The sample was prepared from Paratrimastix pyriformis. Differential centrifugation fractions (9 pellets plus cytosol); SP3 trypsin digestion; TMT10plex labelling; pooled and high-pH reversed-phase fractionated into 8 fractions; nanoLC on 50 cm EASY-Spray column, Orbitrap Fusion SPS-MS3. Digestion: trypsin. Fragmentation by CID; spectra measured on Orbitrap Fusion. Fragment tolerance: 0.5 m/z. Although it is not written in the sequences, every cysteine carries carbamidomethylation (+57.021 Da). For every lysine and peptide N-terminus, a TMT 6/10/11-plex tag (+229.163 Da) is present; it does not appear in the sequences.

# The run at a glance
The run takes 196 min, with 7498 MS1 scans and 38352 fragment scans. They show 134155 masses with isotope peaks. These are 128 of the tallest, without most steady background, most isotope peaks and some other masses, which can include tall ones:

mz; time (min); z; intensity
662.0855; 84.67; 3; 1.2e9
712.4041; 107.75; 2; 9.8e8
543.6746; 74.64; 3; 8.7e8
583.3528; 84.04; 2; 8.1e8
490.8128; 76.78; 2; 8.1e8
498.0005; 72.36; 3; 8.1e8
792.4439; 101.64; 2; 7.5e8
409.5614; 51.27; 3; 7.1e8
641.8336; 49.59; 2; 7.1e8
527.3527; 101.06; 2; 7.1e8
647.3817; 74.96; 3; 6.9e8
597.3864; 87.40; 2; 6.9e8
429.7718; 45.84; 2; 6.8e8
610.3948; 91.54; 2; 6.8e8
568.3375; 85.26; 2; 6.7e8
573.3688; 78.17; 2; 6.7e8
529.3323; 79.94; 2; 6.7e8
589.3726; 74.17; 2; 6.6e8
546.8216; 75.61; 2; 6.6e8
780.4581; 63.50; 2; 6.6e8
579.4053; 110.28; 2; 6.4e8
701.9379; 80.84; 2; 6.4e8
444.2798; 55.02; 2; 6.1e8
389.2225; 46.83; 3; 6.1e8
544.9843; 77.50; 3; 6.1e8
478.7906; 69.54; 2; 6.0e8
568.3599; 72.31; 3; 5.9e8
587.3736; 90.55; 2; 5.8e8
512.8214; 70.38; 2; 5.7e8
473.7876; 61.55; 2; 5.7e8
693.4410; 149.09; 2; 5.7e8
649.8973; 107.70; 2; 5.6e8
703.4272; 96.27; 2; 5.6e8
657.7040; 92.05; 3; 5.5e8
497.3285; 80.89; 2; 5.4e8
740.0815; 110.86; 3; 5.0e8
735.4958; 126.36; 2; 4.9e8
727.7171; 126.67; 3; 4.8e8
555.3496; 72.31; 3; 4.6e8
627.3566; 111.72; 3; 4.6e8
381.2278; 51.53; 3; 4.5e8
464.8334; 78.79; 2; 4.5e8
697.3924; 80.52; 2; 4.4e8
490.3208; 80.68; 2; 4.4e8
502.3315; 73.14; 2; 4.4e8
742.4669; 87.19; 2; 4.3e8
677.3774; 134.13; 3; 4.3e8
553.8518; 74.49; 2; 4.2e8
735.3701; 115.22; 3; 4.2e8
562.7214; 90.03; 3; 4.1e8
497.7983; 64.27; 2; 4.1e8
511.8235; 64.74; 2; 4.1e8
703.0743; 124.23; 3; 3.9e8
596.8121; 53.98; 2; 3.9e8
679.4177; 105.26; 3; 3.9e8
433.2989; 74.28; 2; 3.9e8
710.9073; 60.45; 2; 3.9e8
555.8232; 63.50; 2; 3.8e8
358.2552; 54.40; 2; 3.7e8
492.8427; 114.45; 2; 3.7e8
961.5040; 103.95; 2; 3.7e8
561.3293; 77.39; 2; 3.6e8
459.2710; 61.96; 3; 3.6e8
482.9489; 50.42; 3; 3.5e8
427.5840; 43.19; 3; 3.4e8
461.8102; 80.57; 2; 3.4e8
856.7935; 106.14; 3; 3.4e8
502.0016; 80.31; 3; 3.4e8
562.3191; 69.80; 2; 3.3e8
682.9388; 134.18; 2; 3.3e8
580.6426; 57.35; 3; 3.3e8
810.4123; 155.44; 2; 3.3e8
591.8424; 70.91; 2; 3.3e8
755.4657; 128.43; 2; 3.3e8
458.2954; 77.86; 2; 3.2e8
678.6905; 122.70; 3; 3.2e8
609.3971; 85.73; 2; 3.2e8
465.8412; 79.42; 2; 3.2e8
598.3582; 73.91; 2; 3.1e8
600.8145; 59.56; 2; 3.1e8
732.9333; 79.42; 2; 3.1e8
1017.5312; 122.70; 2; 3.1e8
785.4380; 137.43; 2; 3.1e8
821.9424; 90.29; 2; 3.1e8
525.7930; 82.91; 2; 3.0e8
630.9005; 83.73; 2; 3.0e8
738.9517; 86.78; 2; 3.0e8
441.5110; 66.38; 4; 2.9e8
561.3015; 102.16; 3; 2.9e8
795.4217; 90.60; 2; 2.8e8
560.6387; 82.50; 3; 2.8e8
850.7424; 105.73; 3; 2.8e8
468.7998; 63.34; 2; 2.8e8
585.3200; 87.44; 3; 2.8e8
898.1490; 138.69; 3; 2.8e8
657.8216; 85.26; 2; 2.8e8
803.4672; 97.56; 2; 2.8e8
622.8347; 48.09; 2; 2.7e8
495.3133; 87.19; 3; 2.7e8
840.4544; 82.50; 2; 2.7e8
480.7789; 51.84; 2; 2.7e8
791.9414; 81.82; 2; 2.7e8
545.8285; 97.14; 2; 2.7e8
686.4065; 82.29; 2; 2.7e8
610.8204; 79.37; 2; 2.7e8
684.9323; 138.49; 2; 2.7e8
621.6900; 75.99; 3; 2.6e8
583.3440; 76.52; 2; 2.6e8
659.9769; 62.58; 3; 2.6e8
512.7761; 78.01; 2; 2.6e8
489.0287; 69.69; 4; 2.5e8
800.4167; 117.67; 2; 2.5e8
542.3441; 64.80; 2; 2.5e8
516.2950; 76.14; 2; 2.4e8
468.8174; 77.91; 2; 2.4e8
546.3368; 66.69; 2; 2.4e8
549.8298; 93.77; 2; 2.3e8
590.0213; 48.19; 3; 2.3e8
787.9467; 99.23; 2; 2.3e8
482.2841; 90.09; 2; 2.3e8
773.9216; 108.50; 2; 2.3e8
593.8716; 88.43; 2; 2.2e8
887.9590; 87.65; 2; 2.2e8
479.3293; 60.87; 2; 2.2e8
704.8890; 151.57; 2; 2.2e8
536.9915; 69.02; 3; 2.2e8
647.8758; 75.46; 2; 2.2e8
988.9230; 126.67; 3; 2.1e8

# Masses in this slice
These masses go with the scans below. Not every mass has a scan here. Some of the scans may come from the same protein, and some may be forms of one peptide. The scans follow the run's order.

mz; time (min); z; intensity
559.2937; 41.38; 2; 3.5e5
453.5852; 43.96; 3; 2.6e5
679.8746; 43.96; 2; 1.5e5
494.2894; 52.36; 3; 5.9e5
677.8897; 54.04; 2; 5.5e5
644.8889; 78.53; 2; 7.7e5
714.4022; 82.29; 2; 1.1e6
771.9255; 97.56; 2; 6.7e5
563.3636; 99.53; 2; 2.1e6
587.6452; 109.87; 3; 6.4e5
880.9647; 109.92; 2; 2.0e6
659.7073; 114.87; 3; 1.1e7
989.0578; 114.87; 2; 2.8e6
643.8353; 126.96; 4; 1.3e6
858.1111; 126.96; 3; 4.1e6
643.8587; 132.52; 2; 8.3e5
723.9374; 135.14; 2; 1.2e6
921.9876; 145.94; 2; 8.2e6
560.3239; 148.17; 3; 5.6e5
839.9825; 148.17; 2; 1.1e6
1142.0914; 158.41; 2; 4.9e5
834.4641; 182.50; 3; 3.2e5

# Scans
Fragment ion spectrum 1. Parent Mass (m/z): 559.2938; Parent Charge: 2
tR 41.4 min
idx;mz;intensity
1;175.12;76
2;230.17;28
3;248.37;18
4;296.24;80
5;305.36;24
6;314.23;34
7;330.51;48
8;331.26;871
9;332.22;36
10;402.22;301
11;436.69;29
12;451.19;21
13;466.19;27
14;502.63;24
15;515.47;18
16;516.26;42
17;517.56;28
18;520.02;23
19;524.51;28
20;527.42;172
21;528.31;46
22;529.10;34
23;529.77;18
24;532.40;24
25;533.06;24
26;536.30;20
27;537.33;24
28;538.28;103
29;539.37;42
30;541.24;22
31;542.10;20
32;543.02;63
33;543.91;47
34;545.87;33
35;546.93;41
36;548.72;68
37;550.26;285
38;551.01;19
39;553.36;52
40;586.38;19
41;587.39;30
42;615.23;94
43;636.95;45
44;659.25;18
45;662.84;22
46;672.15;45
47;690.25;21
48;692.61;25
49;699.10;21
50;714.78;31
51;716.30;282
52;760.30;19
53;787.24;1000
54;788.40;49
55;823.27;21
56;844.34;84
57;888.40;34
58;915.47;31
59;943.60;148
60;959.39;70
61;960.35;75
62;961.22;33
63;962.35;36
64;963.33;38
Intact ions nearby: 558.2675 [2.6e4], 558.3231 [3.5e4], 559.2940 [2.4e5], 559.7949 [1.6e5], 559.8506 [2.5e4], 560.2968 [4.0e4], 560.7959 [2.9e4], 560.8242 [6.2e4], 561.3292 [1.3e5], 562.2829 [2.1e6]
Leading candidate: GDGGVGDGVR
Certainty: highly likely, 95%
Other contenders: none close
Fragment assignments: 175.12: y1 | 314.23: y3-NH3 | 331.26: y3 | 402.22: b2 | 516.26: b4 | 550.26: precursor-H2O++ | 615.23: b5 | 716.30: y8 | 787.24: b7 | 788.40: b7 13C | 844.34: b8 | 943.60: b9

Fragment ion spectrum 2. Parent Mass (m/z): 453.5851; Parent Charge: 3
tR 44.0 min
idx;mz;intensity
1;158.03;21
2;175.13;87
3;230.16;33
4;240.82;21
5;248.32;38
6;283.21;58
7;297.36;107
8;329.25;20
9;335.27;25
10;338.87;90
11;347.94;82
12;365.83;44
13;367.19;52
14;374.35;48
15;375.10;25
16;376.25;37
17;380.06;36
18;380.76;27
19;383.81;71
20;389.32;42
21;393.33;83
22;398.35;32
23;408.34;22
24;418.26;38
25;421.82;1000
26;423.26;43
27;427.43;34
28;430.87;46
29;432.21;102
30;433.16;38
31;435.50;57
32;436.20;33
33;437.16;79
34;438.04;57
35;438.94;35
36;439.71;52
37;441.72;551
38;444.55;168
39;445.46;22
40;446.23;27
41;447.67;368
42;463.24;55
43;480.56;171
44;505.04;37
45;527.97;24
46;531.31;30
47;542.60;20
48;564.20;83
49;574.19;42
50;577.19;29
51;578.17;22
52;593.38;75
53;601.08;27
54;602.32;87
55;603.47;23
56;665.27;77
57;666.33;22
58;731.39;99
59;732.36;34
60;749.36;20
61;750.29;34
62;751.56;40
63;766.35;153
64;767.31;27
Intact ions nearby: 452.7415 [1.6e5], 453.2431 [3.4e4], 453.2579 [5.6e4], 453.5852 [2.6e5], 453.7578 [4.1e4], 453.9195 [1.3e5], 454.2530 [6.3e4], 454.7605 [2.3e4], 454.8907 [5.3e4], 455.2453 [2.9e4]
Leading candidate: HLLTTTQCR
Certainty: almost certain, 99%
Other contenders: none close
Fragment assignments: 175.13: y1 | 297.36: b3++ | 338.87: b4-H2O++ | 347.94: b4++ | 367.19: b1 | 447.67: precursor-H2O+++ | 463.24: y3 | 564.20: y4 | 593.38: b3 | 665.27: y5 | 666.33: y5 13C | 766.35: y6 | 767.31: y6 13C

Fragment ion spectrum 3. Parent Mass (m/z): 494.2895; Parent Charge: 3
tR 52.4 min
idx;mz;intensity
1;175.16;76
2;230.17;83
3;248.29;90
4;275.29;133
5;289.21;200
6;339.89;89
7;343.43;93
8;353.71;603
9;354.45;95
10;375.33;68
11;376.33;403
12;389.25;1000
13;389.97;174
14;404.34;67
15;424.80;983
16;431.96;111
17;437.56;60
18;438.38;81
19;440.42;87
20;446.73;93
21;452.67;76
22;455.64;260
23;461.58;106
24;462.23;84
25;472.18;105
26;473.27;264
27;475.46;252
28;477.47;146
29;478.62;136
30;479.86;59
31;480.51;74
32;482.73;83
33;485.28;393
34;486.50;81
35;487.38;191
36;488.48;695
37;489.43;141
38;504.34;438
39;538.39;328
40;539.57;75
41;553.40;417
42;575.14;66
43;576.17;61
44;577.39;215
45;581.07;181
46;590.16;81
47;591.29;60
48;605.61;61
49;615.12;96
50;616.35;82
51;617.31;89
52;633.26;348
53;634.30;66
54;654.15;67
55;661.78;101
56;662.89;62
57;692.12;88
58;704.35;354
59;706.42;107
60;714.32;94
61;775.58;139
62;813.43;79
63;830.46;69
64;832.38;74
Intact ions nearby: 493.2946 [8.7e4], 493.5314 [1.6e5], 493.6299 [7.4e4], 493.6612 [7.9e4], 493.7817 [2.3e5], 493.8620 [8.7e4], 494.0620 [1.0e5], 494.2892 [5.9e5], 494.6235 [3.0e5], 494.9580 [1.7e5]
Leading candidate: LPHEAAEQK
Certainty: almost certain, 99%
Other contenders: none close
Fragment assignments: 289.21: b3++ | 343.43: b1 | 353.71: b4++ | 376.33: y1 | 389.25: b5++ | 424.80: b6++ | 440.42: b2 | 452.67: y6++ | 480.51: b7-H2O++ | 487.38: y2-NH3 | 488.48: precursor-H2O+++ | 504.34: y2 | 553.40: b8++ | 577.39: b3 | 633.26: y3 | 634.30: y3 13C | 704.35: y4 | 706.42: b4 | 775.58: y5 | 830.46: b6-H2O

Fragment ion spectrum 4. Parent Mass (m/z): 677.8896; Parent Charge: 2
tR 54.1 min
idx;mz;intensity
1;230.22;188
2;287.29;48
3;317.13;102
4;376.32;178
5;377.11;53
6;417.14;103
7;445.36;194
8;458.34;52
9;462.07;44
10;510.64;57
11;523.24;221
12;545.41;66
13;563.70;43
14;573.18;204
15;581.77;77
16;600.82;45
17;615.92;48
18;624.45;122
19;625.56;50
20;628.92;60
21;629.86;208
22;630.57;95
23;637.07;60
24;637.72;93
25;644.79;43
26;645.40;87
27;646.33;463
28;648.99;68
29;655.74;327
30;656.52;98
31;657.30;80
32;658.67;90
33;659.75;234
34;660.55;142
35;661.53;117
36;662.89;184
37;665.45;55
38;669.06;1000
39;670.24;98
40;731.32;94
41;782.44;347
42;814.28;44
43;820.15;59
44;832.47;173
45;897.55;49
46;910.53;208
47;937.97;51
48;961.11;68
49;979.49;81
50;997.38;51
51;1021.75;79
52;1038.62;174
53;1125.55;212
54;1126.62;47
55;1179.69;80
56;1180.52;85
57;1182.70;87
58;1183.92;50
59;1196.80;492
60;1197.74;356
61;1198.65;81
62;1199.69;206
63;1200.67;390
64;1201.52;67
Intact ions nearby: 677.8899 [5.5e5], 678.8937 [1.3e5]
Leading candidate: SQQTGTFK
Certainty: highly likely, 85%
Other contenders: none close
Fragment assignments: 317.13: b1 | 376.32: y1 | 417.14: a2 | 445.36: b2 | 523.24: y2 | 545.41: a3 | 624.45: y3 | 625.56: y3 13C | 669.06: precursor-H2O++ | 731.32: b5 | 782.44: y5 | 832.47: b6 | 910.53: y6 | 979.49: b7 | 1038.62: y7

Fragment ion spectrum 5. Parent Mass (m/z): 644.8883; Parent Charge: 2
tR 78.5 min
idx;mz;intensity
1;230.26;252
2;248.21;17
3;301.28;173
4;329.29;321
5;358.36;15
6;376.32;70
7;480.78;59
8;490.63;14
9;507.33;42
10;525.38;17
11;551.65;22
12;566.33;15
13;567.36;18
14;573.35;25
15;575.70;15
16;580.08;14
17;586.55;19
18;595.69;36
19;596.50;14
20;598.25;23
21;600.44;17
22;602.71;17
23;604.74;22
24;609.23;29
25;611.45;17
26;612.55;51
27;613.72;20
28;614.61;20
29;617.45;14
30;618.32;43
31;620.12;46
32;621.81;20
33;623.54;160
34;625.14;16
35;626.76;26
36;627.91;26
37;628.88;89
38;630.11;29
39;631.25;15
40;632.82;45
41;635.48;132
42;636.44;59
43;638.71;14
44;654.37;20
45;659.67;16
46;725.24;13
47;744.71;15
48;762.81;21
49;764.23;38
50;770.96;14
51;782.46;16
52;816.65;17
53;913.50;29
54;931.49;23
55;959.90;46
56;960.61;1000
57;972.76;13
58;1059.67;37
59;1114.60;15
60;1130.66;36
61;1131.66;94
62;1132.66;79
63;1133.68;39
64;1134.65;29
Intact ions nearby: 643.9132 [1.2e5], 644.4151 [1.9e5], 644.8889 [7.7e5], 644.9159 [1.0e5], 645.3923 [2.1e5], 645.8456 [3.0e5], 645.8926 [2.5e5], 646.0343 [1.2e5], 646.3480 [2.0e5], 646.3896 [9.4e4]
Leading candidate: VPVEQMK
Certainty: more likely than not, 80%
Other contenders: none close
Fragment assignments: 301.28: a1 | 329.29: b1 | 376.32: y1 | 480.78: y6++ | 618.32: y3-NH3 | 635.48: y3 | 654.37: b4 | 782.46: b5 | 913.50: b6 | 960.61: y6

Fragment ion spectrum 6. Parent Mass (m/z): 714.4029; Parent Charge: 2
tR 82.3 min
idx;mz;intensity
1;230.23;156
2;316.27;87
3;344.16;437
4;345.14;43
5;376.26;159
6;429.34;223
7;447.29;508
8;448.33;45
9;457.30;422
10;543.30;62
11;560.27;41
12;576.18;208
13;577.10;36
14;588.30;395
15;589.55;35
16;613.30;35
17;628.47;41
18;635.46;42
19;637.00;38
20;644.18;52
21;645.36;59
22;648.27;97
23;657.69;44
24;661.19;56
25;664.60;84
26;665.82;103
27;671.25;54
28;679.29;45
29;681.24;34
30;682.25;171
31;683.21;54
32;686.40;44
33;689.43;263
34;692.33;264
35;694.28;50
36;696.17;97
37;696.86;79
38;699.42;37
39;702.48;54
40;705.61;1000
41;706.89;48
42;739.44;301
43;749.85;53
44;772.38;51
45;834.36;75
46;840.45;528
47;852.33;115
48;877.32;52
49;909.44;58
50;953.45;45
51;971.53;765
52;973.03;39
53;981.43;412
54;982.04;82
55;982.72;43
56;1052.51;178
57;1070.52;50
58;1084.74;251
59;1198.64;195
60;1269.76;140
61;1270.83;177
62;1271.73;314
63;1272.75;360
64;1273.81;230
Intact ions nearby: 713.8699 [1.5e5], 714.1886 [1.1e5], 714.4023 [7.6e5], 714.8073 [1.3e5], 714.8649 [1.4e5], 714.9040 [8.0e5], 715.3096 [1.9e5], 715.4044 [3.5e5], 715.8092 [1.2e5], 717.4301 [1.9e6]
Leading candidate: NIMTYEAK
Certainty: almost certain, 99%
Other contenders: none close
Fragment assignments: 316.27: a1 | 344.16: b1 | 376.26: y1 | 429.34: a2 or y2-H2O | 447.29: y2 | 448.33: y2 13C | 457.30: b2 | 560.27: a3 | 576.18: y3 | 577.10: y3 13C | 588.30: b3 | 689.43: b4 | 705.61: precursor-H2O++ | 739.44: y4 | 834.36: b5-H2O | 840.45: y5 | 852.33: b5 | 971.53: y6 | 981.43: b6 | 1052.51: b7 | 1084.74: y7

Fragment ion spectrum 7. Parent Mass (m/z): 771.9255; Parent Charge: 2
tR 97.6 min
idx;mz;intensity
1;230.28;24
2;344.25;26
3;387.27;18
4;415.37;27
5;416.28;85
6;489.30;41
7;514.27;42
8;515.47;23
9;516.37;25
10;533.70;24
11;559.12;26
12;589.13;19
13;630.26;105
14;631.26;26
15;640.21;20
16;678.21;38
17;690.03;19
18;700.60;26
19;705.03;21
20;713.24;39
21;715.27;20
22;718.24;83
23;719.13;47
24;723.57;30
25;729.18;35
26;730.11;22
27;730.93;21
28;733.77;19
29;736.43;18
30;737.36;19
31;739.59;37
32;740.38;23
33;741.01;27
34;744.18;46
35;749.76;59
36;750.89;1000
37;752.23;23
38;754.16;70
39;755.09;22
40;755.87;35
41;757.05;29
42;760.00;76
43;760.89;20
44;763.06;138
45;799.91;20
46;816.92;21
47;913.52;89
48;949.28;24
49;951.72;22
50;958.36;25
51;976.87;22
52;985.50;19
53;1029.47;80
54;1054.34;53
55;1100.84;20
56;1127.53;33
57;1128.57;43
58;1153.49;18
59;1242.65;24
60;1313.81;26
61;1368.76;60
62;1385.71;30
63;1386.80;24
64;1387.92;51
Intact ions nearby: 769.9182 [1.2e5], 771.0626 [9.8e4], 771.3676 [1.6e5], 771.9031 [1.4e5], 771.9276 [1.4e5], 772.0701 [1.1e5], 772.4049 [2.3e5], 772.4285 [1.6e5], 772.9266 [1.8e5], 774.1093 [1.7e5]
Leading candidate: NAVAQAAEVLGDR
Certainty: highly likely, 85%
Other contenders: none close
Fragment assignments: 344.25: b1 | 387.27: a2 | 514.27: b3 | 713.24: b5 | 763.06: precursor-H2O++ | 958.36: y9 | 1029.47: y10 | 1128.57: y11 | 1368.76: b12

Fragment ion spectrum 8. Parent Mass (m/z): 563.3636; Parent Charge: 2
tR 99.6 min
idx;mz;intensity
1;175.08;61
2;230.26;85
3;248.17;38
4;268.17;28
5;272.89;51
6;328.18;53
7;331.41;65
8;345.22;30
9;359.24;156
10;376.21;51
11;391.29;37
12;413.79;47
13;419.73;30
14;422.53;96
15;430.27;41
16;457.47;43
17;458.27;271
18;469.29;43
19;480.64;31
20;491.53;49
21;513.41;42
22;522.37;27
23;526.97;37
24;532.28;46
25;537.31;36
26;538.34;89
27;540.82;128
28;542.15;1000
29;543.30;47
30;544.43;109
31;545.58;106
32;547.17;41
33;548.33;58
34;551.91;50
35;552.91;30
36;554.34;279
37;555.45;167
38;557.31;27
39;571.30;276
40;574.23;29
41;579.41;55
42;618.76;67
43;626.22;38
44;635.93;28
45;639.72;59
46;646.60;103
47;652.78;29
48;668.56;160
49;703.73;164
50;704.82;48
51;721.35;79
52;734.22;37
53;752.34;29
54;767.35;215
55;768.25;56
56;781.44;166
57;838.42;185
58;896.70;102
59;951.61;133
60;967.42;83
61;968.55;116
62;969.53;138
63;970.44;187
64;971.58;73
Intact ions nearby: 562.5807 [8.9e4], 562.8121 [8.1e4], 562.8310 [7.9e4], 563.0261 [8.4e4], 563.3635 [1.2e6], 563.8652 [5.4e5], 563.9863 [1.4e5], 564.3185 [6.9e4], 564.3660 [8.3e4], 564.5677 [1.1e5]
Leading candidate: EVIPIGIR
Certainty: almost certain, 99%
Other contenders: none close
Fragment assignments: 175.08: y1 | 328.18: y3-NH3 | 345.22: y3 | 359.24: b1 | 430.27: a2 | 458.27: b2 or y4 | 538.34: y5-NH3 | 554.34: precursor-H2O++ | 571.30: b3 | 668.56: y6 or b4 | 767.35: y7 | 768.25: y7 13C | 781.44: b5 | 838.42: b6 | 951.61: b7

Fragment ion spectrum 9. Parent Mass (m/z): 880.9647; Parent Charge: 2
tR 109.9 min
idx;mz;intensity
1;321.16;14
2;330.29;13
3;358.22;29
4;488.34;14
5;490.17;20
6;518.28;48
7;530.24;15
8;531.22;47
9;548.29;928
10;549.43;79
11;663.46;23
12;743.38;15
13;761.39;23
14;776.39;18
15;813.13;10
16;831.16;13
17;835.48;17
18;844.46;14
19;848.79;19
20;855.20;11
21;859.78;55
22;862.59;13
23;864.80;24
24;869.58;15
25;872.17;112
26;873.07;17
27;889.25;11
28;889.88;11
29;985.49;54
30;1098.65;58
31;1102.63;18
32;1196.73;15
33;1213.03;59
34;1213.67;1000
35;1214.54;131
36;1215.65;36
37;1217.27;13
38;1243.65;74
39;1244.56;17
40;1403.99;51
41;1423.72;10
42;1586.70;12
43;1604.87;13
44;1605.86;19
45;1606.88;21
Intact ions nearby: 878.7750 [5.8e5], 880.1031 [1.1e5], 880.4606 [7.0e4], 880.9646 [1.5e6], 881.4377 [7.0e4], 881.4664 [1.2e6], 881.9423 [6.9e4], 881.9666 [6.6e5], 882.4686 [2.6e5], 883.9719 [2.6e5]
Leading candidate: QCPQEILDPLYR
Certainty: almost certain, 99%
Other contenders: none close
Fragment assignments: 358.22: b1 | 518.28: b2 | 531.22: y4-NH3 | 548.29: y4 | 549.43: y4 13C | 663.46: y5 | 743.38: b4 | 872.17: precursor-H2O++ | 985.49: b6 | 1098.65: b7 | 1213.67: b8 | 1214.54: b8 13C | 1243.65: y10 | 1244.56: y10 13C | 1423.72: b10

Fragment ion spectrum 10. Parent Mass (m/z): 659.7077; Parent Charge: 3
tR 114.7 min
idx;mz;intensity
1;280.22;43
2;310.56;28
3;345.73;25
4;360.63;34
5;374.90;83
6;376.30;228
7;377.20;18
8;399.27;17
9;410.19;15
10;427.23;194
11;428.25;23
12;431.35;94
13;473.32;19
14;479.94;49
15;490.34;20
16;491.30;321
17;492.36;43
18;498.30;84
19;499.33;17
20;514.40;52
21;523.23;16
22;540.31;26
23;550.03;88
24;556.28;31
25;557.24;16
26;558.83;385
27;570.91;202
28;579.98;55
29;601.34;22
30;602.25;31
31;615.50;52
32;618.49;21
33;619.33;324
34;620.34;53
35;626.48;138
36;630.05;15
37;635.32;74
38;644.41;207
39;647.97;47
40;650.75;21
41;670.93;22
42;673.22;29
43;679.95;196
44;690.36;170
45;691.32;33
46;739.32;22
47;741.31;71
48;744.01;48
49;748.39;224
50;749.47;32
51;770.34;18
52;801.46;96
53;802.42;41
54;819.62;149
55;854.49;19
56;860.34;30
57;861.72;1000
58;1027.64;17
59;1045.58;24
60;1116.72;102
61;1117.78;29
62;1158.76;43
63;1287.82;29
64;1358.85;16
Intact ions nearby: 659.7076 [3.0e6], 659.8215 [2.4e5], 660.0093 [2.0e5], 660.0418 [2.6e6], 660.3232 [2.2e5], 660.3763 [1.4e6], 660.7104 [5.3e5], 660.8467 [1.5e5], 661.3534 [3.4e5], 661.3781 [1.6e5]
Leading candidate: YQNILPSLEAQDK
Certainty: almost certain, 99%
Other contenders: none close
Fragment assignments: 345.73: y4++ | 374.90: b4++ | 376.30: y1 | 377.20: y1 13C | 431.35: b5++ | 479.94: b6++ | 491.30: y2 | 492.36: y2 13C | 514.40: b7-H2O++ | 550.03: y8-H2O++ | 558.83: y8++ | 570.91: b8-H2O++ | 579.98: b8++ | 601.34: y3-H2O | 602.25: y3-NH3 | 615.50: y9++ | 619.33: y3 | 620.34: y3 13C | 635.32: b3 | 644.41: b9++ | 670.93: b10-H2O++ | 679.95: b10++ | 690.36: y4 | 691.32: y4 13C | 744.01: b11++ | 748.39: b4 | 749.47: b4 13C | 801.46: b12++ or y5-H2O | 819.62: y5 | 1045.58: b7 | 1116.72: y8 | 1117.78: y8 13C | 1158.76: b8 | 1287.82: b9

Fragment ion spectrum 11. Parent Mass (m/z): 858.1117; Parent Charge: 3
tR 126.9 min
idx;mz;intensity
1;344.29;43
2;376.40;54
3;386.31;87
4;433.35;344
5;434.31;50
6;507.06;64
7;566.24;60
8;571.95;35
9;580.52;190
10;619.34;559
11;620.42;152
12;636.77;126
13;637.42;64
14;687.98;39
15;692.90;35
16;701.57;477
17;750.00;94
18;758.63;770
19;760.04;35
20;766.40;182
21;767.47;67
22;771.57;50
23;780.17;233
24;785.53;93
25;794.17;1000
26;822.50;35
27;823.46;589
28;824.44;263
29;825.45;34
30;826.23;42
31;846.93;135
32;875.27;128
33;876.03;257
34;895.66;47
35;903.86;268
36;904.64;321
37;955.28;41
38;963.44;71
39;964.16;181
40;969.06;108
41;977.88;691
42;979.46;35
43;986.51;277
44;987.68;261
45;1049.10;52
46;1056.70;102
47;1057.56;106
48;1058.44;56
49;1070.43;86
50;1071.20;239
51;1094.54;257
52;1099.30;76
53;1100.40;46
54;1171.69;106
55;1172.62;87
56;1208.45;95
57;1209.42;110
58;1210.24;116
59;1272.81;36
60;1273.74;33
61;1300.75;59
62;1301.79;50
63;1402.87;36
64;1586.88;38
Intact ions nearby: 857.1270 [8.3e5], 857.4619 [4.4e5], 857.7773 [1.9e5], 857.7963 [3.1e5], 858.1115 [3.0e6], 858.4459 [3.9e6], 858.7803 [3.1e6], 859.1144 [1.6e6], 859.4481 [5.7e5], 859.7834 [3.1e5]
Leading candidate: RPPSACNFLENAYGFWGK
Certainty: almost certain, 99%
Other contenders: none close
Fragment assignments: 376.40: y1 | 386.31: b1 | 433.35: y2 | 434.31: y2 13C | 580.52: b8++ | 619.34: y3 | 620.42: y3 13C | 636.77: b9++ | 701.57: b10++ | 758.63: b11++ | 766.40: y4 | 767.47: y4 13C | 794.17: b12++ | 823.46: y5 | 824.44: y5 13C | 875.27: b13++ | 903.86: b14++ | 977.88: b15++ | 986.51: y6 | 1057.56: y7 | 1058.44: y7 13C | 1070.43: b16++ | 1099.30: b17++ | 1171.69: y8 | 1172.62: y8 13C | 1272.81: b9 | 1273.74: b9 13C | 1300.75: y9 | 1301.79: y9 13C | 1586.88: b12

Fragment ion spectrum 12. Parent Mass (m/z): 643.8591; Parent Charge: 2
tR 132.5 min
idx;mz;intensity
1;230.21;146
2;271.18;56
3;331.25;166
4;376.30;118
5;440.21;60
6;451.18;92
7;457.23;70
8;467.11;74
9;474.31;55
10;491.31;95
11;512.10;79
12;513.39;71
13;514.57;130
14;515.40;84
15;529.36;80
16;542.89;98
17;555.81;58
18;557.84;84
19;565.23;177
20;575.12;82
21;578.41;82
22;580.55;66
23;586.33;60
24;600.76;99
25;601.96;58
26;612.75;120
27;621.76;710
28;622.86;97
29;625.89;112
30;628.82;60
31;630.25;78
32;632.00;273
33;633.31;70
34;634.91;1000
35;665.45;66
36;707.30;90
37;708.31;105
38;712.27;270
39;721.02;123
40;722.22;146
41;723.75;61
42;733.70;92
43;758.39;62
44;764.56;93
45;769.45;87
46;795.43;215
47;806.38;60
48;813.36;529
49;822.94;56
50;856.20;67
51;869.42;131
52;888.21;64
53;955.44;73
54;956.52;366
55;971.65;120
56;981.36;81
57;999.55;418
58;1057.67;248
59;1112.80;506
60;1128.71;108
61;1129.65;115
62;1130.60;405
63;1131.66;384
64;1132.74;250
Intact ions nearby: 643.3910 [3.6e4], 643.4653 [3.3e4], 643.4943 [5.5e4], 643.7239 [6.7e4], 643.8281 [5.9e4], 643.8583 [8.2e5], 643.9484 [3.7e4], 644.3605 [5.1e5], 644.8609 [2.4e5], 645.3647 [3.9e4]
Leading candidate: TSFFTWLR
Certainty: almost certain, 99%
Other contenders: none close
Fragment assignments: 271.18: y2-NH3 | 331.25: b1 | 457.23: y3-NH3 | 474.31: y3 | 565.23: b3 | 575.12: y4 | 634.91: precursor-H2O++ | 712.27: b4 | 722.22: y5 | 795.43: b5-H2O | 813.36: b5 | 869.42: y6 | 956.52: y7 | 981.36: b6-H2O | 999.55: b6 | 1112.80: b7

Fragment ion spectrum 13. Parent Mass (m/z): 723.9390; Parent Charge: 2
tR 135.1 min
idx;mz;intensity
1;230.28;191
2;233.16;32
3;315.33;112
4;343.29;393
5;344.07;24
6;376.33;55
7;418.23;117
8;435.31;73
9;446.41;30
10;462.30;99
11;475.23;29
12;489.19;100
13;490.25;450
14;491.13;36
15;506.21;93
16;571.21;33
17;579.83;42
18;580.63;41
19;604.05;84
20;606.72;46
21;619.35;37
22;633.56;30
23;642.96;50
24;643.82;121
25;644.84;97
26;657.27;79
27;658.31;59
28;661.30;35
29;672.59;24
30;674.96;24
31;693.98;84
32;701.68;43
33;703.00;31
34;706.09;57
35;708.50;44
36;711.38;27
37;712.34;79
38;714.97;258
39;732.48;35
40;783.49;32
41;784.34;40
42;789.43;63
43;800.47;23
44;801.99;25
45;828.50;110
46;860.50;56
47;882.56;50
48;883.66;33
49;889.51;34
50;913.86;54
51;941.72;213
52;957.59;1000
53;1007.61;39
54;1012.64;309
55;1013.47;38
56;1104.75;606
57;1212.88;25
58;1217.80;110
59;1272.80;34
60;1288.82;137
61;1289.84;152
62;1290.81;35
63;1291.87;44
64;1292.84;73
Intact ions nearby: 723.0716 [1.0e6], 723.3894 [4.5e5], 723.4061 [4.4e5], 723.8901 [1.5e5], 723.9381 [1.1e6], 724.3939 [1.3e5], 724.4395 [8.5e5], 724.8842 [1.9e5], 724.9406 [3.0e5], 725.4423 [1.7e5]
Leading candidate: LFPAGLIAPYR
Certainty: almost certain, 99%
Other contenders: none close
Fragment assignments: 315.33: a1 | 343.29: b1 | 418.23: y3-NH3 | 435.31: y3 | 462.30: a2 | 489.19: y4-NH3 | 490.25: b2 | 491.13: b2 13C | 506.21: y4 | 619.35: y5 | 714.97: precursor-H2O++ | 732.48: y6 | 789.43: y7 | 828.50: b6 | 860.50: y8 | 941.72: b7 | 957.59: y9 | 1012.64: b8 | 1013.47: b8 13C | 1104.75: y10 | 1272.80: b10

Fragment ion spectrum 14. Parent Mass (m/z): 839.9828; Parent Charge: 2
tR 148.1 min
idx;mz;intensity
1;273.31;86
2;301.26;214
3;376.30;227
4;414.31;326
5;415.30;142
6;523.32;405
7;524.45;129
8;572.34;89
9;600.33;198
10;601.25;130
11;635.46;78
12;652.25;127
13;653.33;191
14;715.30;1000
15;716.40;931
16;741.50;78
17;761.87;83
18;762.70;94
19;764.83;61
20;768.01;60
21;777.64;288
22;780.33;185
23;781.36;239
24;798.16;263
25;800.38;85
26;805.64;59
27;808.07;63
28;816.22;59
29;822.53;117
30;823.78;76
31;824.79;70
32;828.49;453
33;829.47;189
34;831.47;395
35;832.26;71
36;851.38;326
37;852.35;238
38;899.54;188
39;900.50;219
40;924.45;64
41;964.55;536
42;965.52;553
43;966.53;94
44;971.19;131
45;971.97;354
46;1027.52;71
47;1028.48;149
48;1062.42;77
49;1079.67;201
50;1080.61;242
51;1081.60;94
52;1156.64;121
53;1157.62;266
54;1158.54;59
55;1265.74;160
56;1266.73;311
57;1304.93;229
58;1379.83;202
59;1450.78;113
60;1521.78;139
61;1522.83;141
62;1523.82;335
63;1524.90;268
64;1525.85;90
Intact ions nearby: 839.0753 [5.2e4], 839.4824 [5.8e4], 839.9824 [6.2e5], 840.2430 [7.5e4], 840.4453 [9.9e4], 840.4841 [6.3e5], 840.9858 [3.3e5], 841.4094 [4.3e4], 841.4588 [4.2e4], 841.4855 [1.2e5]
Leading candidate: ALWDIAQEFK
Certainty: almost certain, 99%
Other contenders: none close
Fragment assignments: 273.31: a1 | 301.26: b1 | 376.30: y1 | 414.31: b2 | 523.32: y2 | 524.45: y2 13C | 572.34: a3 | 600.33: b3 | 635.46: y3-NH3 | 652.25: y3 | 715.30: b4 | 780.33: y4 | 828.49: b5 | 829.47: b5 13C | 831.47: precursor-H2O++ | 851.38: y5 | 899.54: b6 | 964.55: y6 | 1027.52: b7 | 1062.42: y7-NH3 | 1079.67: y7 | 1156.64: b8 | 1265.74: y8

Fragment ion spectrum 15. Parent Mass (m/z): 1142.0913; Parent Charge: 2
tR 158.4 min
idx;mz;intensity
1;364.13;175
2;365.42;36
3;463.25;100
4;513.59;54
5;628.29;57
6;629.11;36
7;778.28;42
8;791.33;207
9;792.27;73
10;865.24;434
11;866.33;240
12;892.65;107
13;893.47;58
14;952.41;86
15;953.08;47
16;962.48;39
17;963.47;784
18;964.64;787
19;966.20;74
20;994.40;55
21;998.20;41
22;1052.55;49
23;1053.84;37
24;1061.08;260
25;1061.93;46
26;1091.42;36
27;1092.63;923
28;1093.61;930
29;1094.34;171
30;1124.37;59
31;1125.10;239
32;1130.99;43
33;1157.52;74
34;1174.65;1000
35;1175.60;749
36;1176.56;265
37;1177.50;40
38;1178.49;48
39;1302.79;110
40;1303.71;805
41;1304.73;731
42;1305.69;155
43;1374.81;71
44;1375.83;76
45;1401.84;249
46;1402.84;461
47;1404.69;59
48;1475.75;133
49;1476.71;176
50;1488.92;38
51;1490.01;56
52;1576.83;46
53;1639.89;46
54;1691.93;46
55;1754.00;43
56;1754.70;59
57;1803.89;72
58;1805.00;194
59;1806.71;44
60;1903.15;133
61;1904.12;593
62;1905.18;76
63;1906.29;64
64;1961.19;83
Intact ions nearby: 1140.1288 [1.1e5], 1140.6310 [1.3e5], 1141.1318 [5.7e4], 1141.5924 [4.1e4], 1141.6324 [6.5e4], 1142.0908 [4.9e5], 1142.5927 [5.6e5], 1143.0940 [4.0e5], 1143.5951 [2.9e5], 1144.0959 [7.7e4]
Leading candidate: no reliable match

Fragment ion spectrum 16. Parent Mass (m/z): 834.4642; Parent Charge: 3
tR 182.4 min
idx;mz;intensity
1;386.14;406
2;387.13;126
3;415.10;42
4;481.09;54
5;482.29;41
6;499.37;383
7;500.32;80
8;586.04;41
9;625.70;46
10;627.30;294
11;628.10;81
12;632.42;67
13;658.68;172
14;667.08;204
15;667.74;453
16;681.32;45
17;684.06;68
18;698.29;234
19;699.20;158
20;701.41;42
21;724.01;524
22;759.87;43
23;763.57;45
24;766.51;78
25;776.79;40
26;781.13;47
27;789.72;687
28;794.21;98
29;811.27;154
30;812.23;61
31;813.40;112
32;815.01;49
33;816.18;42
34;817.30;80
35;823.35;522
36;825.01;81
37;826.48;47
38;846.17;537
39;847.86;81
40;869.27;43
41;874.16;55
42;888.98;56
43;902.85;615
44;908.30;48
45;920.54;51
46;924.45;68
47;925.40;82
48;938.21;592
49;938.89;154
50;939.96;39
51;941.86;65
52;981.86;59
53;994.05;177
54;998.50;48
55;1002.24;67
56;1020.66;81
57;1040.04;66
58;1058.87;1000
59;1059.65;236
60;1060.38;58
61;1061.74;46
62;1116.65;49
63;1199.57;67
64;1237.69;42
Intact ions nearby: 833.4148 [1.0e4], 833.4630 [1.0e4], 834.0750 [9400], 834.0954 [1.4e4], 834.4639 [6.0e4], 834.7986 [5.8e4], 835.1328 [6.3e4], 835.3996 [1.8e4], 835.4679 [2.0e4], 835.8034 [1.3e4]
Leading candidate: TLFEQTANQALMLLAQLPNR
Certainty: highly likely, 90%
Other contenders: none close
Fragment assignments: 386.14: y3 | 387.13: y3 13C | 499.37: y4 | 500.32: y4 13C | 627.30: y5 | 628.10: y5 13C | 667.74: b10++ | 681.32: y6-NH3 | 698.29: y6 | 724.01: b11++ | 776.79: y14++ | 789.72: b12++ | 811.27: y7 | 812.23: y7 13C | 846.17: b13++ | 902.85: b14++ | 924.45: y8 | 938.21: b15++ | 1020.66: b7 or y18-H2O++ | 1058.87: b17++

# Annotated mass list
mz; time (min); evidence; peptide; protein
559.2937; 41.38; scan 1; GDGGVGDGVR; Cation channel sperm-associated protein subunit beta (A0ABQ8U9G5)
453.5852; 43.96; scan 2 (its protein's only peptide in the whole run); HLLTTTQCR; DNA mismatch repair protein Msh6 (A0ABQ8UI41) (rests on one peptide)
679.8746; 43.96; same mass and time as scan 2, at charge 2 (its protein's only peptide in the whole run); HLLTTTQCR; DNA mismatch repair protein Msh6 (A0ABQ8UI41) (rests on one peptide)
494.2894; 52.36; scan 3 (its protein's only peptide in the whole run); LPHEAAEQK; Solute carrier family 39 (Zinc transporter) (A0ABQ8UQY6) (rests on one peptide)
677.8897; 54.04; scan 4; SQQTGTFK; Cation channel sperm-associated protein subunit beta (A0ABQ8U9G5)
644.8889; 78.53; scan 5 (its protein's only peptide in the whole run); VPVEQMK (uncertain); B-box zinc finger family protein (A0ABQ8UBB8), if the peptide is right (rests on one peptide)
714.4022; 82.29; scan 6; NIMTYEAK; D-alanine--D-alanine ligase (A0ABQ8US99)
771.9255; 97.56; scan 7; NAVAQAAEVLGDR; D-alanine--D-alanine ligase (A0ABQ8US99)
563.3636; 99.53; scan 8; EVIPIGIR; D-alanine--D-alanine ligase (A0ABQ8US99)
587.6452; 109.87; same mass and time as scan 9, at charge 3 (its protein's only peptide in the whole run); QCPQEILDPLYR; Pre-mRNA-splicing factor 18 (A0ABQ8UR24) (rests on one peptide)
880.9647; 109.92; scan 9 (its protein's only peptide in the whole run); QCPQEILDPLYR; Pre-mRNA-splicing factor 18 (A0ABQ8UR24) (rests on one peptide)
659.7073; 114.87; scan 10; YQNILPSLEAQDK; AP complex subunit sigma (A0ABQ8UU79)
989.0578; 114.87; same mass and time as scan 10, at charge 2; YQNILPSLEAQDK; AP complex subunit sigma (A0ABQ8UU79)
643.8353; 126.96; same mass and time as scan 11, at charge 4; RPPSACNFLENAYGFWGK; AP complex subunit sigma (A0ABQ8UU79)
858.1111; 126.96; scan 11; RPPSACNFLENAYGFWGK; AP complex subunit sigma (A0ABQ8UU79)
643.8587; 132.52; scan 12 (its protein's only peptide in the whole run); TSFFTWLR; Exportin-T (A0ABQ8UU86) (rests on one peptide)
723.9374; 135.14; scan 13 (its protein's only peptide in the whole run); LFPAGLIAPYR; Membrane protein YdfJ (A0ABQ8UNB8) (rests on one peptide)
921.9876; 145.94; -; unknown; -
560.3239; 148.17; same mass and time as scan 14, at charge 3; ALWDIAQEFK; Uncharacterized protein (A0ABQ8UWB6)
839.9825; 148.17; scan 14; ALWDIAQEFK; Uncharacterized protein (A0ABQ8UWB6)
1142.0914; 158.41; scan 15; unknown; -
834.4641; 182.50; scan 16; TLFEQTANQALMLLAQLPNR; Uncharacterized protein (A0ABQ8UWB6)

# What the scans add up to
- Scans 1 and 4: 2 peptides of Cation channel sperm-associated protein subunit beta (PAPYR_9022, A0ABQ8U9G5). These scans cover residues 601-610 and 1158-1165 of its 1337 residues.
- Scans 6, 7 and 8: 3 peptides of D-alanine--D-alanine ligase (PAPYR_2250, A0ABQ8US99). These scans cover residues 52-59, 285-292 and 404-416 of its 429 residues.
- Scans 10 and 11: 2 peptides of AP complex subunit sigma (PAPYR_1738, A0ABQ8UU79). These scans cover residues 42-59 and 136-148 of its 154 residues.
- Scans 14 and 16: 2 peptides of Uncharacterized protein (PAPYR_1757, A0ABQ8UWB6). These scans cover residues 128-147 and 326-335 of its 712 residues.